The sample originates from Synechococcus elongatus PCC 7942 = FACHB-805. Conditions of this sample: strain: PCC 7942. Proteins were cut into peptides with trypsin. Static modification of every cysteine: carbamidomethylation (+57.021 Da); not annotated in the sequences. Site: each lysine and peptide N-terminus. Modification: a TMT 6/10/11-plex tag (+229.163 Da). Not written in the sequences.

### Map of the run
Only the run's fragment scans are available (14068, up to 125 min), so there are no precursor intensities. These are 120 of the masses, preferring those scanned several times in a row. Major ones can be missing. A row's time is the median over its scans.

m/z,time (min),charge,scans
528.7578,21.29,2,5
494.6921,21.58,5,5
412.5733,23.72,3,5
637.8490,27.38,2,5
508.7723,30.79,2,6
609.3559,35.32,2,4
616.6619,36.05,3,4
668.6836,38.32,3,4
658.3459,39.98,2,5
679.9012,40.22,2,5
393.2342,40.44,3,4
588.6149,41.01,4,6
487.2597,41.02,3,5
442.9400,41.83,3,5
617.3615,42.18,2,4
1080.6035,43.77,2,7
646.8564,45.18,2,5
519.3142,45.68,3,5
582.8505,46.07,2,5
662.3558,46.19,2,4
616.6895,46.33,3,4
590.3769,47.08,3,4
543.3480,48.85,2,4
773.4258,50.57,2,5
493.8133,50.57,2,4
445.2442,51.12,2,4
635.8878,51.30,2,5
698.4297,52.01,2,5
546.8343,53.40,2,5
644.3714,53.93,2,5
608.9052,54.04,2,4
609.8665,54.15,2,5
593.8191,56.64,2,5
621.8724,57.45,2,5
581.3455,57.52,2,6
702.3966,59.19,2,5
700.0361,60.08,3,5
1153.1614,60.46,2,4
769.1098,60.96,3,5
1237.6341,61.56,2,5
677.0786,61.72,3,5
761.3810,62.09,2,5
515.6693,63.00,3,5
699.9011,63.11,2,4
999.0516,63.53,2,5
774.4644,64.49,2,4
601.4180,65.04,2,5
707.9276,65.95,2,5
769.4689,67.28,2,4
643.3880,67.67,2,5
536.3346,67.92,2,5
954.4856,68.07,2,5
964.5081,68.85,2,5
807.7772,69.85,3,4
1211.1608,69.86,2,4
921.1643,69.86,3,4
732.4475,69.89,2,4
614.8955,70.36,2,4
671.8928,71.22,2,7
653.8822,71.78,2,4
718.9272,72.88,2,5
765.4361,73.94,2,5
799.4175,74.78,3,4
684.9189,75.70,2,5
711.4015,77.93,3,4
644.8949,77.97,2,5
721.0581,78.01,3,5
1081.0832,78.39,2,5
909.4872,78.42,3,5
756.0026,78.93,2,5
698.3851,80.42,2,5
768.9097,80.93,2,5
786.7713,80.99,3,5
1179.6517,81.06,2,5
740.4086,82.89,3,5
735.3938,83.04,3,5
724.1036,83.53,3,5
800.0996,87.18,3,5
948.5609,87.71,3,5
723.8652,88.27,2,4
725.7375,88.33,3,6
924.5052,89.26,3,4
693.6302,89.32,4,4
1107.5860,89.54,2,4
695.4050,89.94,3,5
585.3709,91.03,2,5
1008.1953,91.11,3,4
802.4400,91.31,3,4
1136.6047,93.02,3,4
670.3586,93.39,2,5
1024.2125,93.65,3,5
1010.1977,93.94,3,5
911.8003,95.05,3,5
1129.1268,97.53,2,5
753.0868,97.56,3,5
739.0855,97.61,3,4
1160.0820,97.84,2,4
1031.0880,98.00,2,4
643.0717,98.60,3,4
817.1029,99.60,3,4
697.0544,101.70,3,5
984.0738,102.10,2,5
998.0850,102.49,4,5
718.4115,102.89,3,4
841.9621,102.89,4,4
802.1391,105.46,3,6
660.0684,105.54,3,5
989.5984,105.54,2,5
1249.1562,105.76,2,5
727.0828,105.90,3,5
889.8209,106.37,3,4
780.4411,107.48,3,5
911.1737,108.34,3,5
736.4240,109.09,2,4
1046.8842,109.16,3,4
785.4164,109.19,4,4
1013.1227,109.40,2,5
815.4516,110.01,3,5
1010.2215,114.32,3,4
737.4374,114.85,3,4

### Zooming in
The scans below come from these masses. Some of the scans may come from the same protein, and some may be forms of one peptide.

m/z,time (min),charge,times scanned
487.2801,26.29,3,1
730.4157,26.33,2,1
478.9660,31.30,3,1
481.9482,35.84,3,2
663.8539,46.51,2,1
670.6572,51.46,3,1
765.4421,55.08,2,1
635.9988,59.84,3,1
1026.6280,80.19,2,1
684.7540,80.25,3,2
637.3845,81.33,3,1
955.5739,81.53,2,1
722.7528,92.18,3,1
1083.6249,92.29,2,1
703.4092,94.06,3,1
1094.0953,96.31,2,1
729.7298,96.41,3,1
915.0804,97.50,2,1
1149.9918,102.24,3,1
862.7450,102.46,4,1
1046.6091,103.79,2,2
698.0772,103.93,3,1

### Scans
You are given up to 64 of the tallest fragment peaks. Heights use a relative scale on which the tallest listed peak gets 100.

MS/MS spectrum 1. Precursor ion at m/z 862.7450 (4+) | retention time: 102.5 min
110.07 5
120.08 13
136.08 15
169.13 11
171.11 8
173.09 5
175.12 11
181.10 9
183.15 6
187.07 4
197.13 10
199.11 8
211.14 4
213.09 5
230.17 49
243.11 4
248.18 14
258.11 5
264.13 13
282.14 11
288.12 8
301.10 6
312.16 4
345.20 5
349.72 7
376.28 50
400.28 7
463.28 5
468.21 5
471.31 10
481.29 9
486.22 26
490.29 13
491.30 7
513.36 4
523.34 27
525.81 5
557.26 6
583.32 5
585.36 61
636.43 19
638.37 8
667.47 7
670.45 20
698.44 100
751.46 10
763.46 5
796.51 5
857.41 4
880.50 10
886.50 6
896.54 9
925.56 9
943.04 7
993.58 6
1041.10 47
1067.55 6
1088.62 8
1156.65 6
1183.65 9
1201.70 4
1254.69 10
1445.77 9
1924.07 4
Assignments:
b_5: 698.44
b_4: 585.36
y_1: 376.28
cleaved tag: 230.17
y_13++: 1041.10
y_2: 523.34
int PTTAD: 486.22
a_5: 670.45
y_3: 636.43
Y immonium: 136.08
F immonium: 120.08
int PV-CO: 169.13
y_5: 880.50
y_4: 751.46
int PV: 197.13
b_11: 1254.69
b_3: 471.31
int PVLKEE: 925.56
b_7: 896.54
b_10: 1183.65
int PT-H2O: 181.10
int TAD: 288.12
int PT-CO: 171.11
int PT: 199.11
b_2: 400.28
y_11++: 943.04
int PVLK: 667.47
y_6: 993.58
int LP-CO: 183.15
int PTTADA: 557.26
y_7: 1156.65
y_10++: 886.50
int ADA: 258.11
int PVLKE: 796.51
int TA: 173.09
int LP: 211.14
int AD: 187.07
Match: GLANLPTTADALPVLKEEYIEDLFK - secure, 99%

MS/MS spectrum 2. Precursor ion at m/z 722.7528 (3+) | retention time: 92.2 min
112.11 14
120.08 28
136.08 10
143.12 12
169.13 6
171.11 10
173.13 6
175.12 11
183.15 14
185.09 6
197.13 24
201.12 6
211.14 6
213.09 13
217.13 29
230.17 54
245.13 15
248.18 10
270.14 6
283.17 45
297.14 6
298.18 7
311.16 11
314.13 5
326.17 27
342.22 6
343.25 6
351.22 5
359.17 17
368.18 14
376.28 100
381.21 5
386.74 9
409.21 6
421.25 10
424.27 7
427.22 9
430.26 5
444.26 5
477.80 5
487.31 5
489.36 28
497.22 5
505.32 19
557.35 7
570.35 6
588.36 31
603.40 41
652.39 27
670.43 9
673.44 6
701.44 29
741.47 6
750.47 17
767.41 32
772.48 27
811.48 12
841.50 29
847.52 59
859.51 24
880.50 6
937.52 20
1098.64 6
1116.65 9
Assignments:
y_1: 376.28
cleaved tag: 230.17
y_4: 767.41
b_4: 588.36
b_7-H2O: 841.50
b_5: 701.44
F immonium: 120.08
y_3: 652.39
b_6: 772.48
b_7: 859.51
y_6: 937.52
y_2: 505.32
b_10: 1116.65
b_1: 343.25
y_5: 880.50
a_5: 673.44
b_4-H2O: 570.35
b_10-H2O: 1098.64
b_3: 487.31
Match: LSGTIASLSGLGIDFEK - secure, 99%

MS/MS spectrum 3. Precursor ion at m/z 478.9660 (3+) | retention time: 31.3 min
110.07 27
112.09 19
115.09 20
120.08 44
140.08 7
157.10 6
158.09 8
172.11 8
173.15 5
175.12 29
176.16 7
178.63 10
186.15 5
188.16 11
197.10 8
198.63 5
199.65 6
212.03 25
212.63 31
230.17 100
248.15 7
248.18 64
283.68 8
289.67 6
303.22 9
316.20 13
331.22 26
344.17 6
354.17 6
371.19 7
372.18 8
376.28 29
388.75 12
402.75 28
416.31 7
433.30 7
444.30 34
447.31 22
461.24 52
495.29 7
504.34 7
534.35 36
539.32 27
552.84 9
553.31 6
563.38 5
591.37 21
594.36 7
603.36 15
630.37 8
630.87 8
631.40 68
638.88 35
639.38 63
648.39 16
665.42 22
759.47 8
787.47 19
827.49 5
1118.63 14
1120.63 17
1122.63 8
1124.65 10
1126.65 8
Assignments:
cleaved tag: 230.17
y_4: 631.40
F immonium: 120.08
y_3: 534.35
b_2: 444.30
y_1: 376.28
b_5++: 402.75
b_1: 331.22
y_2: 447.31
b_3: 591.37
b_5-NH3: 787.47
R-NH3 immonium: 112.09
b_4: 648.39
y_4++: 316.20
y_8++: 552.84
a_1: 303.22
a_2: 416.31
y_6-NH3: 827.49
a_3: 563.38
Match: TLFGRPSAK - secure, 99%

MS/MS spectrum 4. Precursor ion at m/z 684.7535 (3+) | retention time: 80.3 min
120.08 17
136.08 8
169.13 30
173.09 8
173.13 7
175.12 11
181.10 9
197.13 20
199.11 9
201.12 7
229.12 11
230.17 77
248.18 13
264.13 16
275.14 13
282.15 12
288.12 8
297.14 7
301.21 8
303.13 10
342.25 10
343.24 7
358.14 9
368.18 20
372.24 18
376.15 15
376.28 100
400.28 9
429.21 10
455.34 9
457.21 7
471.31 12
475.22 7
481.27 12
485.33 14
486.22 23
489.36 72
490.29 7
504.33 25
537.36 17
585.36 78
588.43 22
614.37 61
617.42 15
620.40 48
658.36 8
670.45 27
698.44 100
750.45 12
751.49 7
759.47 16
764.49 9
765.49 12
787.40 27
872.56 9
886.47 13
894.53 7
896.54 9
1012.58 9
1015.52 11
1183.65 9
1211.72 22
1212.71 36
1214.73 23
Against scan 1, the neutral mass is about 1395.71 Da lighter. Shared peaks include scan 1's b_2, b_3, b_4, b_5, b_7, b_10 and y_1. Moved by the same mass, divided by the ion's charge: that scan's y_13++ to 343.24 (y_4++ here).
Assignments:
y_1: 376.28
b_5: 698.44
b_4: 585.36
cleaved tag: 230.17
y_2: 489.36
a_5: 670.45
int PTTAD: 486.22
y_3: 588.43
b_3: 471.31
b_2: 400.28
b_10: 1183.65
b_7: 896.54
int TAD: 288.12
y_4++: 343.24
Match: GLANLPTTADALPVLK - secure, 99%

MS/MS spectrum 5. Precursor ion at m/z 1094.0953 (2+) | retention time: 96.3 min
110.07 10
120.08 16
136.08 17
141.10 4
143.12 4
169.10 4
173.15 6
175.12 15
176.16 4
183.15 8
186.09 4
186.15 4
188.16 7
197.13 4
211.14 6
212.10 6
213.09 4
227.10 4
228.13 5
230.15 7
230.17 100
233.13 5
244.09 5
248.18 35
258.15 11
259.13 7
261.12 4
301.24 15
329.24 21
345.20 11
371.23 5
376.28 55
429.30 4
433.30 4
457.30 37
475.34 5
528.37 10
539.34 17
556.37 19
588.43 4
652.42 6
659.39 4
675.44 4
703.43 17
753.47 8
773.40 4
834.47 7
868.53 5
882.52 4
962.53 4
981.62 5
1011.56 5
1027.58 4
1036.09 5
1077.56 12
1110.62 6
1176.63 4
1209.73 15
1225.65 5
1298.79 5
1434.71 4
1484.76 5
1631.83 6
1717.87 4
Assignments:
cleaved tag: 230.17
y_1: 376.28
b_2: 457.30
b_1: 329.24
b_3: 556.37
b_4: 703.43
y_2: 539.34
Y immonium: 136.08
F immonium: 120.08
a_1: 301.24
b_7: 1077.56
a_3: 528.37
y_4: 753.47
b_5: 834.47
y_7: 1110.62
y_3: 652.42
y_11: 1631.83
int QV: 228.13
y_6: 1011.56
y_10: 1484.76
y_8: 1225.65
int QD: 244.09
b_10: 1434.71
a_4: 675.44
b_6: 962.53
b_8: 1176.63
y_5: 882.52
a_2: 429.30
Match: VQVFMQDVEETLYK - secure, 99%

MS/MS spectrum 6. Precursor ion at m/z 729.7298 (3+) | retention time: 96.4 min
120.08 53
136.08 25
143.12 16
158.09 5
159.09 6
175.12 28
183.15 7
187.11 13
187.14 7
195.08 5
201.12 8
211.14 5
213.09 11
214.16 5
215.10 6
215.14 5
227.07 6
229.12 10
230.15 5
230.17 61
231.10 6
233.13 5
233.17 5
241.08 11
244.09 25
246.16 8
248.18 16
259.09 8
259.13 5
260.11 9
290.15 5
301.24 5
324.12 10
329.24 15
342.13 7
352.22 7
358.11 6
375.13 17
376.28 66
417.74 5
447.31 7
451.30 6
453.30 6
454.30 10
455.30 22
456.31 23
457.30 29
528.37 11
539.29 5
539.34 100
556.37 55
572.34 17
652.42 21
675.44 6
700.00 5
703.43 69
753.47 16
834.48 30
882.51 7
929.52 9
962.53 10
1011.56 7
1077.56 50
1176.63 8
The same neutral mass as scan 5, in a different charge state and at about the same time. Recurring here: scan 5's b_7, b_8, y_1, y_2, y_3, y_4, y_5 and y_6.
Assignments:
y_2: 539.34
b_4: 703.43
y_1: 376.28
cleaved tag: 230.17
b_3: 556.37
F immonium: 120.08
b_7: 1077.56
b_5: 834.48
b_2: 457.30
Y immonium: 136.08
int QD: 244.09
y_3: 652.42
int MQD: 375.13
y_4: 753.47
b_1: 329.24
int DV-CO: 187.11
a_3: 528.37
int ET-H2O: 213.09
int EE-H2O: 241.08
int VE: 229.12
b_6: 962.53
int MQ: 260.11
int VE-CO: 201.12
b_8: 1176.63
int EE: 259.09
int TL-CO: 187.14
y_6: 1011.56
y_5: 882.51
int ET: 231.10
int DV: 215.10
a_4: 675.44
int TL: 215.14
a_1: 301.24
Match: VQVFMQDVEETLYK - secure, 99%

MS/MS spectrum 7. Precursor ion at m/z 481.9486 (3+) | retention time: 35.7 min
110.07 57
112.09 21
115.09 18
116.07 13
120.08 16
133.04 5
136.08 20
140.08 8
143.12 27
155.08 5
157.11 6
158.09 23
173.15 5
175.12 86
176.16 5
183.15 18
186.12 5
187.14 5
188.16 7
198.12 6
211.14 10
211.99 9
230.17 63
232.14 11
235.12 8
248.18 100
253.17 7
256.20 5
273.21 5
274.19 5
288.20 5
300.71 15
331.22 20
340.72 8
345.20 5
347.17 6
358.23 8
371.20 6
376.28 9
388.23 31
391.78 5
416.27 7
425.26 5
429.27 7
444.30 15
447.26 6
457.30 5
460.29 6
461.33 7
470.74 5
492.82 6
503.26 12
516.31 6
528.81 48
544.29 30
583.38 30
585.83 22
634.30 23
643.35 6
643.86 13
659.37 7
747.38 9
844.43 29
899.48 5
Assignments:
y_1: 175.12
cleaved tag: 230.17
b_7++: 528.81
y_3: 388.23
b_3-NH3: 583.38
y_7: 844.43
y_5: 634.30
y_1-NH3: 158.09
b_8++: 585.83
R-NH3 immonium: 112.09
b_1: 331.22
b_2: 444.30
b_3++: 300.71
y_4: 503.26
y_6: 747.38
b_4-NH3++: 340.72
y_3-NH3: 371.20
y_1-H2O: 157.11
y_2: 274.19
Match: TLRPLMDNVR - secure, 99%

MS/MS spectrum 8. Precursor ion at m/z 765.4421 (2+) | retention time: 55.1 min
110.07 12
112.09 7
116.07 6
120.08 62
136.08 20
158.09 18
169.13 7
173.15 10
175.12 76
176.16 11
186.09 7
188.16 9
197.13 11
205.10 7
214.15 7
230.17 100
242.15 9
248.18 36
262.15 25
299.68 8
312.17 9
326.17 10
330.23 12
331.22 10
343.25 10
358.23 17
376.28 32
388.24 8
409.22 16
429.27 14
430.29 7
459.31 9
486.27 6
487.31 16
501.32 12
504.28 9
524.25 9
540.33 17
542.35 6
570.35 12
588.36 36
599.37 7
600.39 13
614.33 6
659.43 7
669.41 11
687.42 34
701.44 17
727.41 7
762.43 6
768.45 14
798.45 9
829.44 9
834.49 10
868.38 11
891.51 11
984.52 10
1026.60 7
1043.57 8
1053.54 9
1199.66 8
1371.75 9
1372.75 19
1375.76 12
Assignments:
cleaved tag: 230.17
y_1: 175.12
y_2: 262.15
y_1-NH3: 158.09
b_5: 701.44
b_3: 487.31
b_4: 600.39
b_1: 331.22
int PVE: 326.17
y_7: 829.44
y_4: 504.28
a_3: 459.31
b_2: 388.24
y_9: 1043.57
y_11: 1199.66
R-NH3 immonium: 112.09
b_8: 1026.60
y_4-H2O: 486.27
Match: TGVLTPVELESR - secure, 99%

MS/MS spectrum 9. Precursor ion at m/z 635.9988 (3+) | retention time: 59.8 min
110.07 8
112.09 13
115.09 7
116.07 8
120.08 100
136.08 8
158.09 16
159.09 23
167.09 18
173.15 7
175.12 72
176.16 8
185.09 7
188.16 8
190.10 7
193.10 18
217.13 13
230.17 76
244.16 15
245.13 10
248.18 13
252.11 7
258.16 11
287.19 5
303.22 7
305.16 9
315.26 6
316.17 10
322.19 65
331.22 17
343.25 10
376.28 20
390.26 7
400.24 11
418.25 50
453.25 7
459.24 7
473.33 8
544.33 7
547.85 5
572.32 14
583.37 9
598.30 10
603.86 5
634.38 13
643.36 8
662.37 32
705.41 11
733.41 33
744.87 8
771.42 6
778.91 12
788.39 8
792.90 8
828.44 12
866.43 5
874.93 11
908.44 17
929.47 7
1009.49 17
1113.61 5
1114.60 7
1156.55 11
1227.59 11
Assignments:
F immonium: 120.08
cleaved tag: 230.17
y_1: 175.12
y_2: 322.19
b_2: 418.25
b_5: 733.41
b_4: 662.37
y_7-NH3: 908.44
b_1: 331.22
y_8-NH3: 1009.49
y_1-NH3: 158.09
R-NH3 immonium: 112.09
int PF-CO: 217.13
a_4: 634.38
y_9-NH3: 1156.55
a_5: 705.41
y_10-NH3: 1227.59
b_2-H2O: 400.24
y_4: 598.30
int PF: 245.13
int PFA: 316.17
y_2-NH3: 305.16
b_12++: 792.90
y_13++: 788.39
y_12++: 744.87
int SP: 185.09
a_2: 390.26
a_1: 303.22
Match: TSPFAFTGNRFEFR - secure, 99%

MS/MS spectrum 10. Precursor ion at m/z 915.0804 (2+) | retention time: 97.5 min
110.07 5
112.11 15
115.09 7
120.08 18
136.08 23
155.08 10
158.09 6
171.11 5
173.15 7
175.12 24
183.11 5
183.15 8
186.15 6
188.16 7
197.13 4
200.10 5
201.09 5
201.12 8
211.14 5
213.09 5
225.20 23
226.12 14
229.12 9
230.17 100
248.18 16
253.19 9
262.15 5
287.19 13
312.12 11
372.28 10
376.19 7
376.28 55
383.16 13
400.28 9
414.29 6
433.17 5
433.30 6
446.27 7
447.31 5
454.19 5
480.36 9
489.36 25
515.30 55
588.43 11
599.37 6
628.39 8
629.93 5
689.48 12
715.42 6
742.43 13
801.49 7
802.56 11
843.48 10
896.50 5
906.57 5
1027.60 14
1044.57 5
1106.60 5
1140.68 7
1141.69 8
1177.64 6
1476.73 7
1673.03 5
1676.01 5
Assignments:
cleaved tag: 230.17
y_1: 376.28
b_3: 515.30
y_2: 489.36
b_8: 1027.60
b_1: 287.19
b_5: 742.43
y_4: 689.48
y_5: 802.56
y_3: 588.43
a_2: 372.28
b_6: 843.48
b_2: 400.28
b_4: 628.39
b_9 M+1: 1141.69
b_9: 1140.68
prec-NH3++: 906.57
b_7-H2O: 896.50
Match: GLDLNTAILTVLK - secure, 99%

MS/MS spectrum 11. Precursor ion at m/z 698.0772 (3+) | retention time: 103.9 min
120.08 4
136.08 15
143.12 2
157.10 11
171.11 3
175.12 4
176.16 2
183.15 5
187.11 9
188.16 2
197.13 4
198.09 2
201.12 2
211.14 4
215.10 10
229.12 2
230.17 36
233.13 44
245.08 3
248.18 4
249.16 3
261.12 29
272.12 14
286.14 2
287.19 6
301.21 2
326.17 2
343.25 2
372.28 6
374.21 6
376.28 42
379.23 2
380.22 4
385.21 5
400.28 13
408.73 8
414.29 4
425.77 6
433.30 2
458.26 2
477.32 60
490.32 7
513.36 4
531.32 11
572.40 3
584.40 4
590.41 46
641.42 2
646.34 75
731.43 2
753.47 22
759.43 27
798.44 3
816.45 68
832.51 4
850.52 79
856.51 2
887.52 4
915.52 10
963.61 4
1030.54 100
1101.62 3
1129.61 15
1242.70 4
Assignments:
b_8: 1030.54
y_5: 850.52
b_4: 646.34
b_6: 816.45
y_2: 477.32
y_3: 590.41
int PY-CO: 233.13
y_1: 376.28
cleaved tag: 230.17
int PY: 261.12
b_5: 759.43
y_4: 753.47
Y immonium: 136.08
b_9: 1129.61
int GVD: 272.12
b_2: 400.28
int GV: 157.10
b_3: 531.32
b_7: 915.52
int VD: 215.10
int VD-CO: 187.11
y_5++: 425.77
int LPY: 374.21
b_1: 287.19
a_2: 372.28
int LP-CO: 183.15
int DLGV: 385.21
y_5-H2O: 832.51
a_7: 887.52
b_10: 1242.70
y_6: 963.61
int LP: 211.14
a_9: 1101.62
y_3-H2O: 572.40
b_6-H2O: 798.44
int LG: 171.11
int DL-CO: 201.12
int DLG: 286.14
a_5: 731.43
int DL: 229.12
int LG-CO: 143.12
Match: GIMDLGVDVLPYLTK - secure, 99%

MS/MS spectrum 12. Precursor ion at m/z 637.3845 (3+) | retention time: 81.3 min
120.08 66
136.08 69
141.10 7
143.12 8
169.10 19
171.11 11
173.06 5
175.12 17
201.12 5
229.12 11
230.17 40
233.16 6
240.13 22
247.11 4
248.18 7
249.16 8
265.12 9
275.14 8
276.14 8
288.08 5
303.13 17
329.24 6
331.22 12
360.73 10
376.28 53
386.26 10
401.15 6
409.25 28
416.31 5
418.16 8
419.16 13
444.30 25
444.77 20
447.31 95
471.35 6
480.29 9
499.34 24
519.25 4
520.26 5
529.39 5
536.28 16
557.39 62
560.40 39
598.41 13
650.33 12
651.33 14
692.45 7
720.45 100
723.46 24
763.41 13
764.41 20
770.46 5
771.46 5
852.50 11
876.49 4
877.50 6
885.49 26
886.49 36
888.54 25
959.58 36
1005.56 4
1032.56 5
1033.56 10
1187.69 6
Assignments:
b_4: 720.45
y_2: 447.31
Y immonium: 136.08
b_3: 557.39
y_1: 376.28
cleaved tag: 230.17
y_3: 560.40
b_7: 959.58
b_6: 888.54
b_2: 444.30
y_4: 723.46
int PAA: 240.13
int PA: 169.10
b_1: 331.22
y_5: 852.50
int VE: 229.12
int AV: 171.11
int AV-CO: 143.12
int PA-CO: 141.10
a_4: 692.45
b_9: 1187.69
a_3: 529.39
int VE-CO: 201.12
a_2: 416.31
Match: TIIYPAAVEYLAK - secure, 99%
Likely co-fragmented peptide: VGLVGDDFIINPTYR (3+), giving y_1 175.12, b_2 386.26, b_3 499.34, y_4 536.28, b_4 598.41, y_5 650.33, y_6 763.41, b_6 770.46, y_7 876.49, b_7 885.49, b_8 1032.56

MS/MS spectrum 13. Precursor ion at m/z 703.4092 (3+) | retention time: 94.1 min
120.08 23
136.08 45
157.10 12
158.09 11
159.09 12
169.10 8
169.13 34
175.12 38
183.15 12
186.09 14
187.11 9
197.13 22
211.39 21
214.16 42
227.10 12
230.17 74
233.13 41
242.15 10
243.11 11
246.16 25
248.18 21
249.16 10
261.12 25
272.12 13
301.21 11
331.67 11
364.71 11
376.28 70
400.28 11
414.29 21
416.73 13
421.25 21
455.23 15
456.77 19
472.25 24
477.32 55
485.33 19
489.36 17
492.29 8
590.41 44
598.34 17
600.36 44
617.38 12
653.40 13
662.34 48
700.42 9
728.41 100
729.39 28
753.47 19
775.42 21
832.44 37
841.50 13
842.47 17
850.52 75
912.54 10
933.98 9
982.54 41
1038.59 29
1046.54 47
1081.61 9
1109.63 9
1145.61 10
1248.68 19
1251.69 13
Relative to scan 11, this peptide measures about 16.00 Da heavier. The peaks in common include that scan's b_2, y_1, y_2, y_3, y_4 and y_5. Moved by the same mass: scan 11's b_4 to 662.34, b_5 to 775.42, b_6 to 832.44, b_8 to 1046.54, b_9 to 1145.61.
Assignments:
y_5: 850.52
cleaved tag: 230.17
y_1: 376.28
y_2: 477.32
b_4: 662.34
b_8: 1046.54
Y immonium: 136.08
y_3: 590.41
b_8-CH4SO: 982.54
b_6: 832.44
b_5: 775.42
y_4: 753.47
b_4-CH4SO: 598.34
int GVD: 272.12
b_2: 400.28
b_9: 1145.61
b_9-CH4SO: 1081.61
Match: GIM[Oxidation]DLGVDVLPYLTK - secure, 99%
Likely co-fragmented peptide: AIADQIAAAGGQYLEAPVLGSLPEAR (4+), giving y_1 175.12, y_2 246.16, b_2 414.29, y_4 472.25, b_3 485.33, b_4 600.36, b_5 728.41, y_7 729.39, b_6 841.50, y_8 842.47, b_7 912.54, y_10 1038.59, y_11 1109.63

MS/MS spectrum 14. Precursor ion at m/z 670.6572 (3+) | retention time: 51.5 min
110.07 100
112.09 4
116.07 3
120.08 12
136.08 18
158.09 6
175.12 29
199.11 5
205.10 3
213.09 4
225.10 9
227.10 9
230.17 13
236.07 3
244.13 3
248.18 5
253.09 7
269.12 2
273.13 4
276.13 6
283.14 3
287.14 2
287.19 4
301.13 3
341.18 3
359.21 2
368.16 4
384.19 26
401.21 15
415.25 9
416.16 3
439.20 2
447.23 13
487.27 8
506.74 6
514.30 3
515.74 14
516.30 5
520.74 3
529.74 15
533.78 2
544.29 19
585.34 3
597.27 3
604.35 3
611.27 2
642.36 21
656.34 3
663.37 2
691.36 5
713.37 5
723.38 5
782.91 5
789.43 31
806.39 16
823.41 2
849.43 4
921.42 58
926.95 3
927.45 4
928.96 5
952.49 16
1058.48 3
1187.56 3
Assignments:
H immonium: 110.07
b_6: 921.42
y_7: 789.43
y_1: 175.12
y_3-NH3: 384.19
y_6: 642.36
b_3: 544.29
Y immonium: 136.08
b_5: 806.39
y_8: 952.49
y_3: 401.21
b_7++: 529.74
cleaved tag: 230.17
F immonium: 120.08
int PE: 227.10
b_2: 415.25
int DH-CO: 225.10
int DH: 253.09
int FGA: 276.13
y_1-NH3: 158.09
int PE-CO: 199.11
b_4: 691.36
a_3: 516.30
R-NH3 immonium: 112.09
int HY-CO: 273.13
int YFG: 368.16
b_1: 287.19
int FG: 205.10
b_7-H2O++: 520.74
int HY: 301.13
b_7: 1058.48
int DHY: 416.16
y_5: 585.34
y_4: 514.30
int YFGA: 439.20
a_4: 663.37
y_2-NH3: 287.14
b_8++: 611.27
Match: GQEFDDHYFGAIPER - secure, 99%

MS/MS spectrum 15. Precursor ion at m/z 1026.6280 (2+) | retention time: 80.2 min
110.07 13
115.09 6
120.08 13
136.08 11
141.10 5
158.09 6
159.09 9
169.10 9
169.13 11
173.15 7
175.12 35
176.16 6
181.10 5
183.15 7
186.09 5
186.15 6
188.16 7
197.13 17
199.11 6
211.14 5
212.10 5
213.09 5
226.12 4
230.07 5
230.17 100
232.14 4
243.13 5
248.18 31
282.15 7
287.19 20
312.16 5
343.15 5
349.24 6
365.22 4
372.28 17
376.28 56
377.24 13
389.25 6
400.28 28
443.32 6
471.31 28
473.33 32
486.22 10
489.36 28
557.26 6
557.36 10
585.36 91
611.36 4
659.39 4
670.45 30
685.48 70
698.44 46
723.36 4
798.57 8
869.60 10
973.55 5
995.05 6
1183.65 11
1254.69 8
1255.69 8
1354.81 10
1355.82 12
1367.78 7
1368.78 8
Same neutral mass as scan 4, in a different charge state and at about the same time. Shared peaks include scan 4's b_2, b_3, b_4, b_5, b_10, y_1 and y_2.
Assignments:
cleaved tag: 230.17
b_4: 585.36
y_4: 685.48
y_1: 376.28
b_5: 698.44
a_5: 670.45
y_2: 489.36
b_2: 400.28
b_3: 471.31
b_1: 287.19
a_2: 372.28
int PV: 197.13
y_11 M+1: 1355.82
b_10: 1183.65
int PV-CO: 169.13
int PTTAD: 486.22
y_6: 869.60
a_4: 557.36
y_11: 1354.81
y_5: 798.57
b_11 M+1: 1255.69
b_12 M+1: 1368.78
b_11: 1254.69
b_12: 1367.78
int LP-CO: 183.15
int AN-CO: 158.09
a_3: 443.32
int PT: 199.11
int PTTADA: 557.26
int LP: 211.14
int AN: 186.09
int PT-H2O: 181.10
Match: GLANLPTTADALPVLK - secure, 99%

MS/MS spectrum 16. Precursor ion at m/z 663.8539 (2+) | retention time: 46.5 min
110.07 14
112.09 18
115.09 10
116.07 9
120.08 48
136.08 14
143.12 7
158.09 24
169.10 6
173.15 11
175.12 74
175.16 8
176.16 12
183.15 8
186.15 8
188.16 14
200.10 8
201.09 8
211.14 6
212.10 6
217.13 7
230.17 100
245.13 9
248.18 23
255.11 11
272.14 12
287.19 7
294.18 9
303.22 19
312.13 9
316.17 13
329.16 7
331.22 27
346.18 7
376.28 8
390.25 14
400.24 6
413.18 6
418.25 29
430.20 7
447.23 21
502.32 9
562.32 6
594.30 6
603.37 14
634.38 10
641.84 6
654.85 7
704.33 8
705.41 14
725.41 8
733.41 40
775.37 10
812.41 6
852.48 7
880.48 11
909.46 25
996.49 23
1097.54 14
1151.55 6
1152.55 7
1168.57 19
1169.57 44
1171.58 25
Against scan 9, the neutral mass is about 579.28 Da lighter. The peaks in common include scan 9's b_1, b_2, b_5 and y_1.
Assignments:
cleaved tag: 230.17
y_1: 175.12
F immonium: 120.08
b_5: 733.41
b_2: 418.25
b_1: 331.22
y_8: 909.46
y_1-NH3: 158.09
y_9: 996.49
y_4: 447.23
a_1: 303.22
R-NH3 immonium: 112.09
a_5: 705.41
a_2: 390.25
int PFA: 316.17
y_2-NH3: 272.14
b_6: 880.48
int PF: 245.13
y_3: 346.18
prec-H2O++: 654.85
a_6: 852.48
y_4-NH3: 430.20
y_3-NH3: 329.16
int PF-CO: 217.13
y_5: 594.30
b_2-H2O: 400.24
y_7: 812.41
Match: TSPFAFTGNR - secure, 99%

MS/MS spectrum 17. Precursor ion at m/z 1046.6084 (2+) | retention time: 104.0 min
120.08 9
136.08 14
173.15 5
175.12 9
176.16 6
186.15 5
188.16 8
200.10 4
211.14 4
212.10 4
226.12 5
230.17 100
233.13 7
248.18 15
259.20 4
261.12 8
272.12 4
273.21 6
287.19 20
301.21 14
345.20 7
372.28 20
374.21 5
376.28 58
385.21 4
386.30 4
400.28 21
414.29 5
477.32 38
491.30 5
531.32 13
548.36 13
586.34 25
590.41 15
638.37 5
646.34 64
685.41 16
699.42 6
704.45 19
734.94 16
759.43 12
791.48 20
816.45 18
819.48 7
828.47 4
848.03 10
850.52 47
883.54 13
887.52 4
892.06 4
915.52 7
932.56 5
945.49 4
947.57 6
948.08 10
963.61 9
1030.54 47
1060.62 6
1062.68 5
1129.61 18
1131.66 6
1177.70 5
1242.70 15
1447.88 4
Same neutral mass as scan 11, in a different charge state and at about the same time. Shared peaks include scan 11's b_8, b_9, b_10, y_1, y_2, y_3, y_5 and y_6.
Assignments:
cleaved tag: 230.17
b_4: 646.34
y_1: 376.28
b_8: 1030.54
y_5: 850.52
y_2: 477.32
b_2: 400.28
a_2: 372.28
b_1: 287.19
b_6: 816.45
b_9: 1129.61
y_3: 590.41
b_10: 1242.70
Y immonium: 136.08
b_3: 531.32
b_5: 759.43
y_6: 963.61
int PY: 261.12
b_7: 915.52
int PY-CO: 233.13
y_7: 1062.68
y_8: 1177.70
int LPY: 374.21
a_7: 887.52
int LP: 211.14
int GVD: 272.12
a_1: 259.20
int DLGV: 385.21
Match: GIMDLGVDVLPYLTK - secure, 99%

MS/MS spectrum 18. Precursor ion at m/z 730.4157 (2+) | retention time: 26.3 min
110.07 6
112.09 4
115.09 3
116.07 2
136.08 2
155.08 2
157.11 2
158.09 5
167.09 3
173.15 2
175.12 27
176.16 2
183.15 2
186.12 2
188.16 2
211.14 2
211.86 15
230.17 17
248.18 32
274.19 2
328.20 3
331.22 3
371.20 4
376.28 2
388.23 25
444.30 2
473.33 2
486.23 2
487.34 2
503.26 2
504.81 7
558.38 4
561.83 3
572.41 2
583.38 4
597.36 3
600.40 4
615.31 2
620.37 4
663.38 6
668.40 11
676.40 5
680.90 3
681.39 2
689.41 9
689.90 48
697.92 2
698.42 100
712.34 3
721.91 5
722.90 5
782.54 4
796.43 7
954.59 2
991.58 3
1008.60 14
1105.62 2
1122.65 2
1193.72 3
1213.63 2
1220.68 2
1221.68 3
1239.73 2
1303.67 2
Against scan 7, the neutral mass is about 15.99 Da heavier. The peaks in common include that scan's b_1, b_2, y_1, y_2, y_3 and y_4.
Assignments:
prec-CH4SO++: 698.42
y_1: 175.12
y_3: 388.23
cleaved tag: 230.17
b_7-CH4SO: 1008.60
y_7-CH4SO: 796.43
y_1-NH3: 158.09
prec-NH3++: 721.91
b_3-NH3: 583.38
b_3: 600.40
y_3-NH3: 371.20
R-NH3 immonium: 112.09
b_1: 331.22
y_4: 503.26
a_3: 572.41
b_8-CH4SO: 1122.65
y_1-H2O: 157.11
y_2: 274.19
b_2: 444.30
y_4-NH3: 486.23
Match: TLRPLM[Oxidation]DNVR - secure, 99%

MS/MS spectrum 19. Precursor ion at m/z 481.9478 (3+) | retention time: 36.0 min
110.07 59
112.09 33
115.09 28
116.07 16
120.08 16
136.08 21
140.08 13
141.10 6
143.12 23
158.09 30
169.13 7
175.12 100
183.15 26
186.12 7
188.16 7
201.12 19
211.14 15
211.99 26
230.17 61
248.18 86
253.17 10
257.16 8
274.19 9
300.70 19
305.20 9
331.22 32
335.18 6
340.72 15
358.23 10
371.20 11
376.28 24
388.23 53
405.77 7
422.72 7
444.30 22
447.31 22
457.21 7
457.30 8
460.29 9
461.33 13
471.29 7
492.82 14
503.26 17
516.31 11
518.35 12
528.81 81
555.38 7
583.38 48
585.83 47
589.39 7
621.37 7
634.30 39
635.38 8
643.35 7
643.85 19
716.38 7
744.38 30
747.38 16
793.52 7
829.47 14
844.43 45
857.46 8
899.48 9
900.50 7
The same precursor as scan 7 and at about the same time. The peaks in common include scan 7's b_8++, y_1, y_2, y_3, y_4, y_5, y_6 and y_7.
Assignments:
y_1: 175.12
b_7++: 528.81
cleaved tag: 230.17
y_3: 388.23
b_3-NH3: 583.38
b_8++: 585.83
y_7: 844.43
y_5: 634.30
R-NH3 immonium: 112.09
b_1: 331.22
y_1-NH3: 158.09
int PL-CO: 183.15
b_2: 444.30
b_3++: 300.70
y_4: 503.26
y_6: 747.38
b_4-NH3++: 340.72
int PL: 211.14
y_3-NH3: 371.20
y_2: 274.19
y_2-NH3: 257.16
b_5-NH3: 793.52
b_5++: 405.77
int PLMD: 457.21
y_7++: 422.72
b_6++: 471.29
Match: TLRPLMDNVR - secure, 99%

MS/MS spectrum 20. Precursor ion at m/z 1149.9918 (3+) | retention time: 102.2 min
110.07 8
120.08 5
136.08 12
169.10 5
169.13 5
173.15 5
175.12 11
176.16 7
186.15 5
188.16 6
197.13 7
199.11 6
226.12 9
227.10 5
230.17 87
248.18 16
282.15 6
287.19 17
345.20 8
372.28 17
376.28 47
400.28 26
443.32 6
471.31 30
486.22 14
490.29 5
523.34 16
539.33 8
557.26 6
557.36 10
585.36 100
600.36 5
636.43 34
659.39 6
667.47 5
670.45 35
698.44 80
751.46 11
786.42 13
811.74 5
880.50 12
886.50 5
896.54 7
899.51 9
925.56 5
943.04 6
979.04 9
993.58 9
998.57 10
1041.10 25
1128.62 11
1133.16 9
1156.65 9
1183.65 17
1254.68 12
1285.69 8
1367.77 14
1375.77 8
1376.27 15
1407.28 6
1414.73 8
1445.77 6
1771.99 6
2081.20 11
The same neutral mass as scan 1, in a different charge state and at about the same time. The peaks in common include that scan's y_3, y_4, y_5, y_6, y_7, y_10++, y_11++ and y_13++.
Assignments:
b_4: 585.36
cleaved tag: 230.17
b_5: 698.44
y_1: 376.28
a_5: 670.45
y_3: 636.43
b_3: 471.31
b_2: 400.28
y_13++: 1041.10
b_10: 1183.65
a_2: 372.28
b_1: 287.19
y_2: 523.34
y_20++ M+1: 1376.27
int PTTAD: 486.22
b_12: 1367.77
y_5: 880.50
b_11: 1254.68
Y immonium: 136.08
y_4: 751.46
y_13: 2081.20
a_4: 557.36
y_7: 1156.65
y_15++: 1133.16
y_6: 993.58
y_9: 1414.73
y_8: 1285.69
y_20++: 1375.77
b_7: 896.54
int PV: 197.13
a_3: 443.32
int PT: 199.11
int PTTADA: 557.26
y_11++: 943.04
y_10: 1771.99
y_10++: 886.50
int PVLK: 667.47
F immonium: 120.08
int PVLKEE: 925.56
int PV-CO: 169.13
Match: GLANLPTTADALPVLKEEYIEDLFK - secure, 99%

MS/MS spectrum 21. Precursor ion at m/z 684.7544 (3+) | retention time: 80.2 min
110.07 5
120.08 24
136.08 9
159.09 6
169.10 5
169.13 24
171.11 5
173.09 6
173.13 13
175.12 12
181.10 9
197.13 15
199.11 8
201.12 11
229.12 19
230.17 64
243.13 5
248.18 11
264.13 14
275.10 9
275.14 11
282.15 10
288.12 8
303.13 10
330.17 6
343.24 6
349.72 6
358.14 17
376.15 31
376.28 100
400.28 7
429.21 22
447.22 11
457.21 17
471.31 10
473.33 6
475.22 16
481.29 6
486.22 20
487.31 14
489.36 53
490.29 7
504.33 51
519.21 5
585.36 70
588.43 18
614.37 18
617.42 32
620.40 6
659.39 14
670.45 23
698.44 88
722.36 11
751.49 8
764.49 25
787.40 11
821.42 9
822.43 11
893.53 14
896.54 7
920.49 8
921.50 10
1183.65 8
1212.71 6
Same neutral mass as scan 15, in a different charge state and at about the same time. Recurring here: scan 15's b_2, b_3, b_4, b_5, b_10, y_1 and y_2.
Assignments:
y_1: 376.28
b_5: 698.44
b_4: 585.36
cleaved tag: 230.17
y_2: 489.36
a_5: 670.45
int PTTAD: 486.22
y_3: 588.43
b_3: 471.31
int TAD: 288.12
b_10: 1183.65
b_2: 400.28
b_7: 896.54
y_4++: 343.24
Match: GLANLPTTADALPVLK - secure, 99%
Likely co-fragmented peptide: TEFDVVLEEVPADK (3+), giving y_4 659.39, b_4 722.36, b_5 821.42, b_6 920.49

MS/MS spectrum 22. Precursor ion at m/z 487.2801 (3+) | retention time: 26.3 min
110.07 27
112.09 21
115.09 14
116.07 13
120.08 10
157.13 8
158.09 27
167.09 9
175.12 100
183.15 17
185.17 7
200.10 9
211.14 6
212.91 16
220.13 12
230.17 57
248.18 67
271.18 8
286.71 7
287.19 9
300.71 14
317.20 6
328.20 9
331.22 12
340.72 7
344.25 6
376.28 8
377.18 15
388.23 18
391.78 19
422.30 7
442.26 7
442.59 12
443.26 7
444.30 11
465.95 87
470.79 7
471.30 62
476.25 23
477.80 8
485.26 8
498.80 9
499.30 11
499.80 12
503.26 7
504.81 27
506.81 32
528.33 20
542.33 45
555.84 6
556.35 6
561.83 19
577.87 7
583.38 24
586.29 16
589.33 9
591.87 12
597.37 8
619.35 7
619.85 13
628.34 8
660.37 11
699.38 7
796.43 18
The same neutral mass as scan 18, in a different charge state and at about the same time. Shared peaks include scan 18's b_1, b_2, y_1, y_3 and y_4.
Assignments:
y_1: 175.12
prec-CH4SO+++: 465.95
cleaved tag: 230.17
y_1-NH3: 158.09
b_3-NH3: 583.38
R-NH3 immonium: 112.09
y_3: 388.23
y_7-CH4SO: 796.43
y_5-CH4SO: 586.29
b_3++: 300.71
b_1: 331.22
b_2: 444.30
y_6-CH4SO: 699.38
y_4: 503.26
b_4-NH3++: 340.72
Match: TLRPLM[Oxidation]DNVR - secure, 99%

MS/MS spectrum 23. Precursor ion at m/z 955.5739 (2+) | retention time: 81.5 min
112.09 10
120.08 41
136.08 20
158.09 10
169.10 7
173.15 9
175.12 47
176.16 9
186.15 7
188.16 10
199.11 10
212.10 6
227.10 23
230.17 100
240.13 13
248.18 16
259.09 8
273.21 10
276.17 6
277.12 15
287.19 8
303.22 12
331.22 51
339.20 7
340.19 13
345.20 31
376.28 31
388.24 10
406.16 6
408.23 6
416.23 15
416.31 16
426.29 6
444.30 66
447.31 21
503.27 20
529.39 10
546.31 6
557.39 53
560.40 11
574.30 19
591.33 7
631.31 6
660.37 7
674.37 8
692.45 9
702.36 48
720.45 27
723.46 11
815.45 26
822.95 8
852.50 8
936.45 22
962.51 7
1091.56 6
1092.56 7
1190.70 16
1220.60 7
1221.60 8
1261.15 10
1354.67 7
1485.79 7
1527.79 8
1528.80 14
Same neutral mass as scan 12, in a different charge state and at about the same time. Shared peaks include scan 12's b_2, b_3, b_4, y_1, y_2, y_3, y_4 and y_5.
Assignments:
cleaved tag: 230.17
b_2: 444.30
b_3: 557.39
b_1: 331.22
y_1: 376.28
b_4: 720.45
y_2: 447.31
Y immonium: 136.08
a_2: 416.31
y_9: 1190.70
int PAA: 240.13
a_1: 303.22
y_4: 723.46
y_3: 560.40
a_3: 529.39
a_4: 692.45
y_5: 852.50
int PAAV: 339.20
b_2-H2O: 426.29
int PAAVEY: 631.31
Match: TIIYPAAVEYLAK - secure, 99%
Likely co-fragmented peptide: DASAQLFEEVPELLRPGGNAYTTR (3+), giving y_1 175.12, y_2 276.17, b_2 416.23, b_3 503.27, b_4 574.30, b_5 702.36, b_6 815.45, y_9 936.45, b_7 962.51, b_8 1091.56, y_10 1092.56, b_9 1220.60

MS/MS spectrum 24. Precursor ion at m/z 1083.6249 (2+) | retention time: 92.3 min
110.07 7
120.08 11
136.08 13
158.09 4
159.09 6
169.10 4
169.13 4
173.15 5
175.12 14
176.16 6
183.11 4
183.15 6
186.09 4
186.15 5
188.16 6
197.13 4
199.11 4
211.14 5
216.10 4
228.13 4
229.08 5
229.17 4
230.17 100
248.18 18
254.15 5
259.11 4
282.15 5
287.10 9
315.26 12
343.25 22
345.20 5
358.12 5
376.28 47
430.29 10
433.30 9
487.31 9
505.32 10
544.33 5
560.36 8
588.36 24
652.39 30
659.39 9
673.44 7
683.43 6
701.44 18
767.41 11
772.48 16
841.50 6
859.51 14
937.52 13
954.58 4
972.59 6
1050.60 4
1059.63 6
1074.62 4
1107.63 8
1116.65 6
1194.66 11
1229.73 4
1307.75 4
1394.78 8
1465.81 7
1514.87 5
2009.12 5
Same neutral mass as scan 2, at another charge and at about the same time. Recurring here: that scan's b_6, b_7, b_10, y_1, y_2, y_3, y_4 and y_6.
Assignments:
cleaved tag: 230.17
y_1: 376.28
y_3: 652.39
b_4: 588.36
b_1: 343.25
b_5: 701.44
b_6: 772.48
b_7: 859.51
y_6: 937.52
a_1: 315.26
y_4: 767.41
F immonium: 120.08
y_9: 1194.66
y_2: 505.32
b_2: 430.29
b_3: 487.31
a_4: 560.36
y_8: 1107.63
y_11: 1394.78
a_5: 673.44
y_12: 1465.81
b_9: 1059.63
b_7-H2O: 841.50
b_10: 1116.65
b_8: 972.59
b_5-H2O: 683.43
b_14: 1514.87
b_8-H2O: 954.58
int GLG: 228.13
y_10: 1307.75
prec-H2O++: 1074.62
y_7: 1050.60
b_11: 1229.73
Match: LSGTIASLSGLGIDFEK - secure, 99%

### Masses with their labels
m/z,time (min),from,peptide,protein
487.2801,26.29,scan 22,TLRPLM[Oxidation]DNVR,"Glutamate-ammonia ligase, glutamine synthetase type III (Q31RW8)"
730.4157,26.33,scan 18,TLRPLM[Oxidation]DNVR,"Glutamate-ammonia ligase, glutamine synthetase type III (Q31RW8)"
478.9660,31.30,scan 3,TLFGRPSAK,"Glutamate-ammonia ligase, glutamine synthetase type III (Q31RW8)"
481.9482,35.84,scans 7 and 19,TLRPLMDNVR,"Glutamate-ammonia ligase, glutamine synthetase type III (Q31RW8)"
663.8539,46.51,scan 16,TSPFAFTGNR,"Glutamate-ammonia ligase, glutamine synthetase type III (Q31RW8)"
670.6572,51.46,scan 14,GQEFDDHYFGAIPER,"Glutamate-ammonia ligase, glutamine synthetase type III (Q31RW8)"
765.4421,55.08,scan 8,TGVLTPVELESR,"Glutamate-ammonia ligase, glutamine synthetase type III (Q31RW8)"
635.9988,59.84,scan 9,TSPFAFTGNRFEFR,"Glutamate-ammonia ligase, glutamine synthetase type III (Q31RW8)"
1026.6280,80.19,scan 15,GLANLPTTADALPVLK,"Glutamate-ammonia ligase, glutamine synthetase type III (Q31RW8)"
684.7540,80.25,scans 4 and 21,GLANLPTTADALPVLK,"Glutamate-ammonia ligase, glutamine synthetase type III (Q31RW8)"
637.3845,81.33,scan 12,TIIYPAAVEYLAK,"Glutamate-ammonia ligase, glutamine synthetase type III (Q31RW8)"
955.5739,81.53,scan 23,TIIYPAAVEYLAK,"Glutamate-ammonia ligase, glutamine synthetase type III (Q31RW8)"
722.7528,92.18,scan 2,LSGTIASLSGLGIDFEK,"Glutamate-ammonia ligase, glutamine synthetase type III (Q31RW8)"
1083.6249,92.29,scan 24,LSGTIASLSGLGIDFEK,"Glutamate-ammonia ligase, glutamine synthetase type III (Q31RW8)"
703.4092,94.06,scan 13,GIM[Oxidation]DLGVDVLPYLTK,"Glutamate-ammonia ligase, glutamine synthetase type III (Q31RW8)"
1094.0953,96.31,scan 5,VQVFMQDVEETLYK,"Glutamate-ammonia ligase, glutamine synthetase type III (Q31RW8)"
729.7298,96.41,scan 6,VQVFMQDVEETLYK,"Glutamate-ammonia ligase, glutamine synthetase type III (Q31RW8)"
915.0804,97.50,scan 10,GLDLNTAILTVLK,"Glutamate-ammonia ligase, glutamine synthetase type III (Q31RW8)"
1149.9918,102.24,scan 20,GLANLPTTADALPVLKEEYIEDLFK,"Glutamate-ammonia ligase, glutamine synthetase type III (Q31RW8)"
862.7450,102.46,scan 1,GLANLPTTADALPVLKEEYIEDLFK,"Glutamate-ammonia ligase, glutamine synthetase type III (Q31RW8)"
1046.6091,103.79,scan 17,GIMDLGVDVLPYLTK,"Glutamate-ammonia ligase, glutamine synthetase type III (Q31RW8)"
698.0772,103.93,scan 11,GIMDLGVDVLPYLTK,"Glutamate-ammonia ligase, glutamine synthetase type III (Q31RW8)"

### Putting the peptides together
- Scans 1, 2, 3, 4, 5, 6, 7, 8, 9, 10, 11, 12, 13, 14, 15, 16, 17, 18, 19, 20, 21, 22, 23 and 24: 13 peptides of Glutamate-ammonia ligase, glutamine synthetase type III (Synpcc7942_0169, Q31RW8). These scans cover residues 244-281, 442-456, 464-477, 514-526, 555-579, 581-592, 617-646 and 687-696 of its 723 residues.